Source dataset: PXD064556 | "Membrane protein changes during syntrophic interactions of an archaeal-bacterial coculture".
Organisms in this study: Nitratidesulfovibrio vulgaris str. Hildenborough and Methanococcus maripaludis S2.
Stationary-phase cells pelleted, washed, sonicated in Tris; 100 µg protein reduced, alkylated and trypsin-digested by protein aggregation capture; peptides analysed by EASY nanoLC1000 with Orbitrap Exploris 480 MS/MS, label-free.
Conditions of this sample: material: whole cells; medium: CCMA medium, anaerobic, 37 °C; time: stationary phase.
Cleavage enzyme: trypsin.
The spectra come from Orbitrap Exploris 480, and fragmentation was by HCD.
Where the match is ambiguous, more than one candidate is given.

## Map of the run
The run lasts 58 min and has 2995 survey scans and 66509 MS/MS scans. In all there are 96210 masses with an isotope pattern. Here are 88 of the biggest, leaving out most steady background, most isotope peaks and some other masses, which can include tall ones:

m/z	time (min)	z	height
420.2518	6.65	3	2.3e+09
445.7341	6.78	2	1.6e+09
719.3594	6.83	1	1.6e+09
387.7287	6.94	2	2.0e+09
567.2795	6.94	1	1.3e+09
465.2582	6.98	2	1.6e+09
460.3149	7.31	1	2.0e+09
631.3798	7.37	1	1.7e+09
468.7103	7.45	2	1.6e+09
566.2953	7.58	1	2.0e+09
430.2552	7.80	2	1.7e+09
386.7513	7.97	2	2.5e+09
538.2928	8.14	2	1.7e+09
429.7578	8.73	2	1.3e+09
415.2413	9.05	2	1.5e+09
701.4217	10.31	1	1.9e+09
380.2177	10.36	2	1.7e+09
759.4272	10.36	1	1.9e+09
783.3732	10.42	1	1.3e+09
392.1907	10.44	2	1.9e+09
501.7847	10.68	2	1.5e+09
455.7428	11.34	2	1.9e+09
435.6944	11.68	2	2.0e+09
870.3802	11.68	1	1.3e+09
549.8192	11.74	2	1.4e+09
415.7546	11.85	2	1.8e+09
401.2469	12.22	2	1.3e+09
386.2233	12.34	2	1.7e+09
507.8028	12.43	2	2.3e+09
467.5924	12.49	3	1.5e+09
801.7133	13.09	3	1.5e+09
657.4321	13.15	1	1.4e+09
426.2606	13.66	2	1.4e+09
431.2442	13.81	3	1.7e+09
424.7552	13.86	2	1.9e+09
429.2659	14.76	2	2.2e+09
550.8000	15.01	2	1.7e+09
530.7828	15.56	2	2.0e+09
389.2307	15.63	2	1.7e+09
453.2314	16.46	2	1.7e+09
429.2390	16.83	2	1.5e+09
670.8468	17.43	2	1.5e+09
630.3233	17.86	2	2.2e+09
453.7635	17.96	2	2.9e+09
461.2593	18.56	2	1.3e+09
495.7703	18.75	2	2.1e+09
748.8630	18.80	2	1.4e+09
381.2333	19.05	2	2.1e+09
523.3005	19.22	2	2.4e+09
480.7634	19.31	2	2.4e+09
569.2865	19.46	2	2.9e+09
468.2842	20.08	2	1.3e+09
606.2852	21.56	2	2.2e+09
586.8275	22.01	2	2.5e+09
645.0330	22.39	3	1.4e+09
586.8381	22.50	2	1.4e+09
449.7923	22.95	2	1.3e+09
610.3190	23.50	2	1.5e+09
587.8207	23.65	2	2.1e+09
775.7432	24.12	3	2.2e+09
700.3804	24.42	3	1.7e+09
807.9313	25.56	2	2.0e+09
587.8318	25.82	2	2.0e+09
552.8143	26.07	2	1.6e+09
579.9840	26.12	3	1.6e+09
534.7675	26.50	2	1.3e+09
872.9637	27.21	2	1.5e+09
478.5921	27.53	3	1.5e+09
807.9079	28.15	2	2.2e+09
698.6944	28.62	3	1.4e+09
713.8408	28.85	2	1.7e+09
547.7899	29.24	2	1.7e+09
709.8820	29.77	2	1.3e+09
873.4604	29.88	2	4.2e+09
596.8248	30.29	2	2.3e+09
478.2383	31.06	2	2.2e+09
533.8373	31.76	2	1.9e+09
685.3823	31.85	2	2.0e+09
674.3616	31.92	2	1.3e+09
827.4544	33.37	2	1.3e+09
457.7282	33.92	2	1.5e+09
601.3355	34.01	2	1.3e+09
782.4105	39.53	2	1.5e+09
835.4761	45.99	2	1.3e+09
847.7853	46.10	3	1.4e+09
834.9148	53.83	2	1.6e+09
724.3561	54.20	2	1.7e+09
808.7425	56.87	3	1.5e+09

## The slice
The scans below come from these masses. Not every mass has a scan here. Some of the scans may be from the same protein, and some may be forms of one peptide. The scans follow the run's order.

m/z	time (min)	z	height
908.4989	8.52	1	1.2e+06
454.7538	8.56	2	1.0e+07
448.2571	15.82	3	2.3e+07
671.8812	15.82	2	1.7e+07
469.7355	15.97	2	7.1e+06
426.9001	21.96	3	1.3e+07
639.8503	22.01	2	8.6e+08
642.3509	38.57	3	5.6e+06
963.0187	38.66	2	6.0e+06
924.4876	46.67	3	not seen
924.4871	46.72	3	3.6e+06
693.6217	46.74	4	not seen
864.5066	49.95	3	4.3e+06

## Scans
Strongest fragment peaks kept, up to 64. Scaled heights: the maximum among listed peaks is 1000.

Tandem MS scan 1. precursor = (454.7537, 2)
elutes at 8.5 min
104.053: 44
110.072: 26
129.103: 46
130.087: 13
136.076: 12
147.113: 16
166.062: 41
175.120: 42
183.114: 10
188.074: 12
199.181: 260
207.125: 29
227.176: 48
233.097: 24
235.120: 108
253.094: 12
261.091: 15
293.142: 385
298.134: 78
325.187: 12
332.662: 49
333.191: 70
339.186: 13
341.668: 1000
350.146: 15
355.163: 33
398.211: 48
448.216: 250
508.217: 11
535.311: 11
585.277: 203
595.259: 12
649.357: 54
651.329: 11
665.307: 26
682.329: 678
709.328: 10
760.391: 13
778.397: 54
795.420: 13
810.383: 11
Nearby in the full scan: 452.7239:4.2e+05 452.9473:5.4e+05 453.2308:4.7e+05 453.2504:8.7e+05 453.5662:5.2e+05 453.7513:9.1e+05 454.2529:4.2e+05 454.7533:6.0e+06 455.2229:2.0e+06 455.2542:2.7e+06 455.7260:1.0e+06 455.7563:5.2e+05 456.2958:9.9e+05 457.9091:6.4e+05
Labelled peaks: y1 +R 175.120 | y3 +SA 333.191 | y4 +D 448.216 | y5 +H 585.277 | y5++ 293.142 | y6 +P 682.329 | y6++ 341.668 | y7 +L 795.420 | y7++ 398.211 | b2 +LL 227.176 | y6-NH3 665.307 | y6-H2O++ 332.662 | a2 199.181 | internal PH-CO 207.125 | internal PH 235.120 | internal HD 253.094 | internal PHD 350.146 | internal PHDSA 508.217 | immonium H 110.072
Sequence: LLPHDSAR
Confidence: 0.99
Close rivals: none found
Source protein: Peptidase, M16 family, putative (DVU_2379, Q729H2, Nitratidesulfovibrio vulgaris)

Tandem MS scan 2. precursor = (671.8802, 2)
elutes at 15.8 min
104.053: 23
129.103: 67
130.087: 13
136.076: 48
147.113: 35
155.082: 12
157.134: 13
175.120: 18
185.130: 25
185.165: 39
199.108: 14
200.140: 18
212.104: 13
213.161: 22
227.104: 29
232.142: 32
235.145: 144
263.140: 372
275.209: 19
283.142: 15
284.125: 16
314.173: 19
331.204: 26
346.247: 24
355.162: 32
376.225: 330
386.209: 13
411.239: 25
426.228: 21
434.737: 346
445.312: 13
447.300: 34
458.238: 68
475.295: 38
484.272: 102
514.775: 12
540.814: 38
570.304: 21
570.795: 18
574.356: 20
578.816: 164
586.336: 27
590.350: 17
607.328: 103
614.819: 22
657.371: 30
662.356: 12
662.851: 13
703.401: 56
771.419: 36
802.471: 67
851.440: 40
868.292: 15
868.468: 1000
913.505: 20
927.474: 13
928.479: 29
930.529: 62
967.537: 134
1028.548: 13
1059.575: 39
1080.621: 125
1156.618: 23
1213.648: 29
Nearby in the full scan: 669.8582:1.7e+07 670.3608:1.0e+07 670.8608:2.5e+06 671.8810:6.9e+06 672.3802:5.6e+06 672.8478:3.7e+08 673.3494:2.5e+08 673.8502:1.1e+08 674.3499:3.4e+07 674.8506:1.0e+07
Labelled peaks: y1 +R 175.120 | y2 +G 232.142 | y4 +PE 458.238 | y5 +K 586.336 | y6 +A 657.371 | y7 +N 771.419 | y7++ 386.209 | y8 +P 868.468 | y8++ 434.737 | y9 +V 967.537 | y9++ 484.272 | y10 +I 1080.621 | y10++ 540.814 | y11++ +V 590.350 | b2 +YV 263.140 | b3 +I 376.225 | b4 +V 475.295 | y8-NH3 851.440 | y8-NH3++ 426.228 | a2 235.145 | a4 447.300 | internal VI-CO 185.165 | internal PE-CO 199.108 | internal AK 200.140 | internal PN 212.104 | internal VI 213.161 | internal PE 227.104 | internal PNA 283.142 | internal PEG 284.125 | internal PNAK 411.239 | immonium Y 136.076
Sequence: YVIVPNAKPEGR
Confidence: 0.99
Close rivals: none found
Source protein: Peptidase, M16 family, putative (DVU_2379, Q729H2, Nitratidesulfovibrio vulgaris)
Further peaks fit a co-eluting peptide: MGPEQVEEVAKK, charge 2, m/z 672.85; its peaks: y1 147.113 | y2 275.209 | y3 346.247 | y4 445.312 | y5 574.356 | y6 703.401 | y7 802.471 | y8 930.529 | y9 1059.575 | y11 1213.648

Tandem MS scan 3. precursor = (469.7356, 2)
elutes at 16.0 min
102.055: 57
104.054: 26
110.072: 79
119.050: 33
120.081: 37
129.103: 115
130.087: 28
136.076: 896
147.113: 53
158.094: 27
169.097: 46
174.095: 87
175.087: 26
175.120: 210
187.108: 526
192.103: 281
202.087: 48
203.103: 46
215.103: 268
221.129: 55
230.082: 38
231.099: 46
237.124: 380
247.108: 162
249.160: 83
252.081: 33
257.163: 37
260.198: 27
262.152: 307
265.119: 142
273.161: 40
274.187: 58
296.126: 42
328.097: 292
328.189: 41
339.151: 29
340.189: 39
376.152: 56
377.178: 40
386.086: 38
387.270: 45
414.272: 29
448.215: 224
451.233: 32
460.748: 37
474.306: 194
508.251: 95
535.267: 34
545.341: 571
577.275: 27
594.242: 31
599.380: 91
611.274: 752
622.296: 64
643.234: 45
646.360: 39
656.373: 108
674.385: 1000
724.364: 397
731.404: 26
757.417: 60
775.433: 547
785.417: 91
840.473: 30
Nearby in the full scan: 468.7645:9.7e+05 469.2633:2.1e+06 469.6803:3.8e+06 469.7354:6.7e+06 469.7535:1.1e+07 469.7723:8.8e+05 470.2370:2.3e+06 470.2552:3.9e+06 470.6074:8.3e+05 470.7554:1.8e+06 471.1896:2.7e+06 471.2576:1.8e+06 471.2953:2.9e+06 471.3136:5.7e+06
Labelled peaks: y1 +R 175.120 | y2 +S 262.152 | y3 +D 377.178 | y4 +A 448.215 | y5 +Y 611.274 | y6 +L 724.364 | b2 +DV 215.103 | b3 +L 328.189 | y1-NH3 158.094 | a2 187.108 | immonium Y 136.076
Sequence: DVLYADSR
Confidence: 0.99
Close rivals: none found
Source protein: Peptidase, M16 family, putative (DVU_2379, Q729H2, Nitratidesulfovibrio vulgaris)
Further peaks fit a co-eluting peptide: YTEASLVR, charge 2, m/z 469.75; its peaks: b2 265.119 | y2 274.187 | y3 387.270 | y4 474.306 | y5 545.341 | y6 674.385 | y7 775.433

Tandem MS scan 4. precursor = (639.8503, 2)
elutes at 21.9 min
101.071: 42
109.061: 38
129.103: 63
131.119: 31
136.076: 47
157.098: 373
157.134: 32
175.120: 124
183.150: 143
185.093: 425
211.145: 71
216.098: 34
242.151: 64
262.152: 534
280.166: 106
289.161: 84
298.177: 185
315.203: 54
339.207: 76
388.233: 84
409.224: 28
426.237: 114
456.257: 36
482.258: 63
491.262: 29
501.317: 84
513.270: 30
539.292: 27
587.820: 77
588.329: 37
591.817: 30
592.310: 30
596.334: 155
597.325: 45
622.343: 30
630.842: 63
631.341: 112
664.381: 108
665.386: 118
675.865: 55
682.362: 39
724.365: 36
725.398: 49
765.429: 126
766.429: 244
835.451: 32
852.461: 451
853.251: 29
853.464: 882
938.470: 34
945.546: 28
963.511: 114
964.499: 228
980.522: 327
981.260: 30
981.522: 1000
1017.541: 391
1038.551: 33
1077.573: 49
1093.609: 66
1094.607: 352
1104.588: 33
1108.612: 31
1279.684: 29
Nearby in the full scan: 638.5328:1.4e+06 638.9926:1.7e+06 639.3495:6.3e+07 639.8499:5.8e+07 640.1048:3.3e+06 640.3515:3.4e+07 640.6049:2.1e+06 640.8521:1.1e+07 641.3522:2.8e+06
Labelled peaks: y1 +R 175.120 | y2 +N 289.161 | y3 +V 388.233 | y4 +L 501.317 | y5 +Y 664.381 | y6 +T 765.429 | y7 +S 852.461 | y8 +Q 980.522 | y9 +I 1093.609 | b2 +SP 185.093 | b3 +I 298.177 | b4 +Q 426.237 | b5 +S 513.270 | b3-H2O 280.166 | a2 157.098 | precursor-NH3++ 630.842 | internal PIQ 339.207 | immonium Q 101.071 | immonium Y 136.076 | precursor-NH3++ isotope 631.341 | y5 isotope 665.386 | y6 isotope 766.429 | y7 isotope 853.464 | y8 isotope 981.522 | y9 isotope 1094.607
Sequence: SPIQSTYLVNR isolated at M+1
Confidence: 0.90
Close rivals: ALRDVLYADSR, 0.05
Source protein: Pyruvate:ferredoxin oxidoreductase (poR, Q726T1, Nitratidesulfovibrio vulgaris)

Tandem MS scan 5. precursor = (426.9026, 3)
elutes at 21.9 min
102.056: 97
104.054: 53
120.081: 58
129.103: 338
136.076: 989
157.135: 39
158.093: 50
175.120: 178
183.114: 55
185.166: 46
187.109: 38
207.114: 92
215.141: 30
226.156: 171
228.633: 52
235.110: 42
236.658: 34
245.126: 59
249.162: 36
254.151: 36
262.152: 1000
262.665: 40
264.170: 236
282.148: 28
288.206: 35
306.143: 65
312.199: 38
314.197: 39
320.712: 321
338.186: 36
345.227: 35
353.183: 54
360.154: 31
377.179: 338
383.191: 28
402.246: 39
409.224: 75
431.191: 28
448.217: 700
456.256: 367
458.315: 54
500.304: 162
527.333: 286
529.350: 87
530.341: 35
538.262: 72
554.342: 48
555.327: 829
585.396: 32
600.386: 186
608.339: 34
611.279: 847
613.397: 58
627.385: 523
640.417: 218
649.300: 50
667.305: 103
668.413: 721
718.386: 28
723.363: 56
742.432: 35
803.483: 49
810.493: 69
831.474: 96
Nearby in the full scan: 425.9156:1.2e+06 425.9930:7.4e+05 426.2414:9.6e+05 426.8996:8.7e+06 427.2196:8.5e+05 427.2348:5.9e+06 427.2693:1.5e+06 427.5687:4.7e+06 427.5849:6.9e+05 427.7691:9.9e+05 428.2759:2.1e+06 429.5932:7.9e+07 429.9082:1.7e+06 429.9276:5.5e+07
Against scan 3, this peptide measures about 340.23 Da heavier. Shared peaks include scan 3's y1, y2, y3, y4 and y5. Shifted by that mass: that scan's b2 to 555.327 (b5 here), b3 to 668.413 (b6 here).
Labelled peaks: y1 +R 175.120 | y2 +S 262.152 | y3 +D 377.179 | y4 +A 448.217 | y5 +Y 611.279 | y5++ 306.143 | b4 456.256 | b4++ 228.633 | b5 +V 555.327 | b6 +L 668.413 | b7 +Y 831.474 | y1-NH3 158.093 | y2-NH3 245.126 | y3-NH3 360.154 | y4-NH3 431.191 | a2 157.135 | a5 527.333 | a6 640.417 | a7 803.483 | internal YA-CO 207.114 | internal YA 235.110 | immonium Y 136.076
Sequence: ALRDVLYADSR
Confidence: 0.99
Close rivals: none found
Source protein: Peptidase, M16 family, putative (DVU_2379, Q729H2, Nitratidesulfovibrio vulgaris)

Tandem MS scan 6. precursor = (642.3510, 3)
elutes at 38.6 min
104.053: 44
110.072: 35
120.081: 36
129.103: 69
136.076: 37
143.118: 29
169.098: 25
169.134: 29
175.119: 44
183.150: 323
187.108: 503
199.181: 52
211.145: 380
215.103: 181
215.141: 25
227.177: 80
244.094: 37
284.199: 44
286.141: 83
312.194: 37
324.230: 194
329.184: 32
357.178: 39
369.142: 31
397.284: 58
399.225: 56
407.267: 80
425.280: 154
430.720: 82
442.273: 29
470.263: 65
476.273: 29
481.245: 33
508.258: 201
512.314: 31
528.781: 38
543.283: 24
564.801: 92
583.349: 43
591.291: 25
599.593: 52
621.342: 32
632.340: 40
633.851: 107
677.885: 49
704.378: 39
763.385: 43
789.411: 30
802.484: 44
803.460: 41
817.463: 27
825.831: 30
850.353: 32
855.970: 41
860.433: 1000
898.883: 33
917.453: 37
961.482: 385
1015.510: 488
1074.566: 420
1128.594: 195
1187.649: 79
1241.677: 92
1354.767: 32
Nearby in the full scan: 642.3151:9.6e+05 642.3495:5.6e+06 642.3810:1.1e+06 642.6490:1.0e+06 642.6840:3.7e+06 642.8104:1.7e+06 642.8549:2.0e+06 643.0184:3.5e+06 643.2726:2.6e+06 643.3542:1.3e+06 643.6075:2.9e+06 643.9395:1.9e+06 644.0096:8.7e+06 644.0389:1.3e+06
Labelled peaks: y1 +R 175.119 | y6 789.411 | y8 +PE 1015.510 | y8++ 508.258 | y9 +L 1128.594 | y9++ 564.801 | y10 +I 1241.677 | y10++ 621.342 | y11 +L 1354.767 | y11++ 677.885 | y15++ 855.970 | b2 +DV 215.103 | b3 +A 286.141 | a2 187.108 | internal ADG 244.094 | internal GLL 284.199 | internal ILP 324.230 | internal ADGL 357.178 | internal GLLI 397.284 | internal DGLL 399.225
Sequence: DVADGLLILPEEVEKER
Confidence: 0.99
Close rivals: none found
Source protein: Peptidase, M16 family, putative (DVU_2379, Q729H2, Nitratidesulfovibrio vulgaris)

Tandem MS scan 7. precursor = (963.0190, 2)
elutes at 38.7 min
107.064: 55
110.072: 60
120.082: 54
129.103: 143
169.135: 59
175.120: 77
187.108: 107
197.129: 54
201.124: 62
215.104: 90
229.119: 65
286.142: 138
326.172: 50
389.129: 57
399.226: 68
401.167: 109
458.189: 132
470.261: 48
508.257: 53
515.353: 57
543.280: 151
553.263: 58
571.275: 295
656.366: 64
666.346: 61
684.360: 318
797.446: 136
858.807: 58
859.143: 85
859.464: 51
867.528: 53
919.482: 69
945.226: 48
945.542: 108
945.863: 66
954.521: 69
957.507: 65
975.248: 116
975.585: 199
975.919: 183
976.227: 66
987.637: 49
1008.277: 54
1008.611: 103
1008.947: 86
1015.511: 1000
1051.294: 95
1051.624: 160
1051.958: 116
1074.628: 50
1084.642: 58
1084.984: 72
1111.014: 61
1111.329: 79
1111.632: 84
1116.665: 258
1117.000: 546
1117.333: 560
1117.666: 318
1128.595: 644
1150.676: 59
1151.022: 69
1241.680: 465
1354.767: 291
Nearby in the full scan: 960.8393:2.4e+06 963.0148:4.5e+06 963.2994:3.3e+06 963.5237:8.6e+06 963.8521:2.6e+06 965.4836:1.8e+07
The same neutral mass as scan 6, in a different charge state and at about the same time. Shared peaks include that scan's b2, b3, y1, y8, y8++, y9, y10 and y11.
Labelled peaks: y1 +R 175.120 | y8 1015.511 | y8++ 508.257 | y9 +L 1128.595 | y10 +I 1241.680 | y11 +L 1354.767 | b2 +DV 215.104 | b3 +A 286.142 | b4 +D 401.167 | b5 +G 458.189 | b6 +L 571.275 | b7 +L 684.360 | b8 +I 797.446 | b6-H2O 553.263 | b7-H2O 666.346 | a2 187.108 | a6 543.280 | a7 656.366 | internal EV-CO 201.124 | internal EV 229.119 | internal DGLL 399.226
Sequence: DVADGLLILPEEVEKER
Confidence: 0.99
Close rivals: none found
Source protein: Peptidase, M16 family, putative (DVU_2379, Q729H2, Nitratidesulfovibrio vulgaris)

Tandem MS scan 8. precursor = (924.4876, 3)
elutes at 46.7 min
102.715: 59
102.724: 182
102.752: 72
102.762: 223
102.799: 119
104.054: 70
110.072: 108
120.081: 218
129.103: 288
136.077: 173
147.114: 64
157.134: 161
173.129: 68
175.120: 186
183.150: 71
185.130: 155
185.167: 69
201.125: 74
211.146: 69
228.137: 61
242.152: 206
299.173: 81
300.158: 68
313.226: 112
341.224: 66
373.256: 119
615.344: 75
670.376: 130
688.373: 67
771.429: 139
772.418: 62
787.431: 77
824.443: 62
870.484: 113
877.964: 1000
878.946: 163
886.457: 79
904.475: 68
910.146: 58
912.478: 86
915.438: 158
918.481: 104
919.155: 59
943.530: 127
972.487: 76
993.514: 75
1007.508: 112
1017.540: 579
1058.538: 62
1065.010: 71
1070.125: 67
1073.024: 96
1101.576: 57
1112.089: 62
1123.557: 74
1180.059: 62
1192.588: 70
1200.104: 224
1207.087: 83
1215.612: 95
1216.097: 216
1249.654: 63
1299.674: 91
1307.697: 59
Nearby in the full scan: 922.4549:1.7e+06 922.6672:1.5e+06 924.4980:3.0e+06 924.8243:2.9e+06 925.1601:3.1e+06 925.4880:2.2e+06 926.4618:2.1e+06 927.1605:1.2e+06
Labelled peaks: y1 +R 175.120 | y3 +VV 373.256 | y7 787.431 | y15++ 877.964 | y21++ 1216.097 | b2 +AL 185.130 | b3 +R 341.224 | b9 1017.540 | b21++ 1200.104 | b22++ +V 1249.654 | y5-H2O++ 300.158 | y21-H2O++ 1207.087 | a2 157.134 | precursor-H2O+++ 918.481 | immonium F 120.081 | immonium Y 136.077
Sequence: ALRDVLYADSRYAFETIGLEDVVR
Confidence: 0.90
Close rivals: none found
Source protein: Peptidase, M16 family, putative (DVU_2379, Q729H2, Nitratidesulfovibrio vulgaris)

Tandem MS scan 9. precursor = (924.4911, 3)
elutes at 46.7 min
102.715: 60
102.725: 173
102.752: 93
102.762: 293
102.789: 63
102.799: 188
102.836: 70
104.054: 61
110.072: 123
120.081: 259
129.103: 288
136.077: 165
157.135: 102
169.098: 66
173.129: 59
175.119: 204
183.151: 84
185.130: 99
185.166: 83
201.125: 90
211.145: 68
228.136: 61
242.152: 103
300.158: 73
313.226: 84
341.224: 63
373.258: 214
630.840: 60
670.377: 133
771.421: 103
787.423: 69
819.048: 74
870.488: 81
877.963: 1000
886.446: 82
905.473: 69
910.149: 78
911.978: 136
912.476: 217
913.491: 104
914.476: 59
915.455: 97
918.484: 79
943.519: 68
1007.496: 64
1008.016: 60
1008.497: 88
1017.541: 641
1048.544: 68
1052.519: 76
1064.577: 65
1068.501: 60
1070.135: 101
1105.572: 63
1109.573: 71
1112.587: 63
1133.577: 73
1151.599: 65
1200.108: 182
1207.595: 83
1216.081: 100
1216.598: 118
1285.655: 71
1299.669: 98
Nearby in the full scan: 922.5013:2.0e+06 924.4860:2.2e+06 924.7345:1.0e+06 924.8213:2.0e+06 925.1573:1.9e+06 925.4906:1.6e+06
The same precursor as scan 8 and at about the same time. The peaks in common include that scan's b2, b3, b9, b21++, y1, y3, y7 and y15++.
Labelled peaks: y1 +R 175.119 | y3 +VV 373.258 | y7 787.423 | y15++ 877.963 | y18++ +YAD 1052.519 | b2 +AL 185.130 | b3 +R 341.224 | b9 1017.541 | b11++ +SR 630.840 | b21++ 1200.108 | y5-H2O++ 300.158 | y10-H2O 1112.587 | y21-NH3++ 1207.595 | y22-NH3++ 1285.655 | b20-H2O++ 1133.577 | a2 157.135 | precursor-H2O+++ 918.484 | immonium F 120.081 | immonium Y 136.077
Sequence: ALRDVLYADSRYAFETIGLEDVVR
Confidence: 0.90
Close rivals: none found
Source protein: Peptidase, M16 family, putative (DVU_2379, Q729H2, Nitratidesulfovibrio vulgaris)

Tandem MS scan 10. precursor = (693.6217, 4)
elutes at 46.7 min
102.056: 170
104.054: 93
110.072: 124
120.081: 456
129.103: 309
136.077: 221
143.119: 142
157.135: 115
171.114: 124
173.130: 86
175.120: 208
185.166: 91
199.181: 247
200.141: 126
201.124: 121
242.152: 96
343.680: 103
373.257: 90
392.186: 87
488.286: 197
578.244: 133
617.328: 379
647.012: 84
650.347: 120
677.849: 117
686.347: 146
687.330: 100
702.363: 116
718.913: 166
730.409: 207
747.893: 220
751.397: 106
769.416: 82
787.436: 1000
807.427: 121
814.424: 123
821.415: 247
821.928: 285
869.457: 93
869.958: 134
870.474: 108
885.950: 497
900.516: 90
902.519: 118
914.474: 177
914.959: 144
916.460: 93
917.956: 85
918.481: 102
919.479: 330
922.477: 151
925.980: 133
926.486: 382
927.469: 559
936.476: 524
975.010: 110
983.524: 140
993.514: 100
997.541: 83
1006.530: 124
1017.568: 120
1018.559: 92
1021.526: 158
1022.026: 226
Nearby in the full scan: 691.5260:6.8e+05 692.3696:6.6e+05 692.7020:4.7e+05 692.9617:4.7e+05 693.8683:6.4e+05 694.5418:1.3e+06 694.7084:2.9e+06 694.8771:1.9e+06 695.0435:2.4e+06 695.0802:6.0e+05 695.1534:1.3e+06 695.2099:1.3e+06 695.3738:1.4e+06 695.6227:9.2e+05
Same neutral mass as scan 9, at another charge and at about the same time. The peaks in common include scan 9's y1, y3 and y7.
Labelled peaks: y1 +R 175.120 | y3 +VV 373.257 | y4 +D 488.286 | y5 +E 617.328 | y6 +L 730.409 | y7 +G 787.436 | y8 +I 900.516 | b8 902.519 | b13++ 747.893 | b15++ +FE 885.950 | b16++ +T 936.476 | b18++ +IG 1021.526 | y7-H2O 769.416 | y15-NH3++ 869.457 | b16-H2O++ 927.469 | a2 157.135 | internal IG-CO 143.119 | internal IG 171.114 | immonium E 102.056 | immonium F 120.081 | immonium Y 136.077 | y15-NH3++ isotope 869.958 | b18++ isotope 1022.026
Sequence: ALRDVLYADSRYAFETIGLEDVVR
Confidence: 0.90
Close rivals: none found
Source protein: Peptidase, M16 family, putative (DVU_2379, Q729H2, Nitratidesulfovibrio vulgaris)

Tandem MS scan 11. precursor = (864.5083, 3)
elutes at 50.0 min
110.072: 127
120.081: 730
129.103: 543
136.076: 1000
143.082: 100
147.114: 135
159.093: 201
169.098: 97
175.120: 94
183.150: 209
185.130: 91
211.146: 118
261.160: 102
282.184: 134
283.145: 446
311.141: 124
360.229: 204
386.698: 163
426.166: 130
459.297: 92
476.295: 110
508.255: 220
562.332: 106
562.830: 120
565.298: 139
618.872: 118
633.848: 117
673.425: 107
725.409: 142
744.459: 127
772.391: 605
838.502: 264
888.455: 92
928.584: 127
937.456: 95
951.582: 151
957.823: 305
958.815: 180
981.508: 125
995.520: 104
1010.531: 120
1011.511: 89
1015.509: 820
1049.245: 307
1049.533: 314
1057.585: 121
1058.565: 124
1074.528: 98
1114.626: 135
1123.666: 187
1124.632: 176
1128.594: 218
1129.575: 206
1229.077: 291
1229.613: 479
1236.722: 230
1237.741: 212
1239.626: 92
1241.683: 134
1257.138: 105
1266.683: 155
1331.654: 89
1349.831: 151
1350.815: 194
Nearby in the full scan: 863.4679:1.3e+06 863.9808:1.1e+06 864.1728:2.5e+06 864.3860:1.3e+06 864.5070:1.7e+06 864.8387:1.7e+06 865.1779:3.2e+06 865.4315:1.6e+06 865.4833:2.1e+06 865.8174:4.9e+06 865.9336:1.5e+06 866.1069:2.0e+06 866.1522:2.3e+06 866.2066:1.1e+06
Labelled peaks: y1 +R 175.120 | y8 1015.509 | y8++ 508.255 | y9 +L 1128.594 | y10 +I 1241.683 | b9 951.582 | b9++ 476.295 | b11 +DG 1123.666 | b11++ 562.332 | b12 +L 1236.722 | b12++ 618.872 | b13 +L 1349.831 | y6-NH3 772.391 | y6-NH3++ 386.698 | y12-H2O++ 725.409 | b11++ isotope 562.830
Sequence: GLLILRDVADGLLILPEEVEKER isolated at M+1
Confidence: 0.80
Close rivals: none found
Source protein: Peptidase, M16 family, putative (DVU_2379, Q729H2, Nitratidesulfovibrio vulgaris), if the peptide is right

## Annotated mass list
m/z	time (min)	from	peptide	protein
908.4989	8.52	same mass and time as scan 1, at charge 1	LLPHDSAR	Peptidase, M16 family, putative (Q729H2)
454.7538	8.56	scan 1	LLPHDSAR	Peptidase, M16 family, putative (Q729H2)
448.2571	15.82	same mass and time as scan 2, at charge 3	YVIVPNAKPEGR	Peptidase, M16 family, putative (Q729H2)
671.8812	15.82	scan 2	YVIVPNAKPEGR	Peptidase, M16 family, putative (Q729H2)
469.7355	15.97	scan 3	DVLYADSR	Peptidase, M16 family, putative (Q729H2)
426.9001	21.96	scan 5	ALRDVLYADSR	Peptidase, M16 family, putative (Q729H2)
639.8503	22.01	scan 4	SPIQSTYLVNR isolated at M+1	poR
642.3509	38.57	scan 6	DVADGLLILPEEVEKER	Peptidase, M16 family, putative (Q729H2)
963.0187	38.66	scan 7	DVADGLLILPEEVEKER	Peptidase, M16 family, putative (Q729H2)
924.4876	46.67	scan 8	ALRDVLYADSRYAFETIGLEDVVR	Peptidase, M16 family, putative (Q729H2)
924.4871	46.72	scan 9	ALRDVLYADSRYAFETIGLEDVVR	Peptidase, M16 family, putative (Q729H2)
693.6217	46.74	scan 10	ALRDVLYADSRYAFETIGLEDVVR	Peptidase, M16 family, putative (Q729H2)
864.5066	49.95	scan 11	GLLILRDVADGLLILPEEVEKER isolated at M+1 (uncertain)	Peptidase, M16 family, putative (Q729H2), if the peptide is right

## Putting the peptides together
- Scans 1, 2, 3, 5, 6, 7, 8, 9 and 10: 6 peptides of Peptidase, M16 family, putative (DVU_2379, Q729H2, Nitratidesulfovibrio vulgaris). These scans cover residues 68-75, 85-96, 184-200 and 220-243 of its 1005 residues. Scan 11 may belong here too.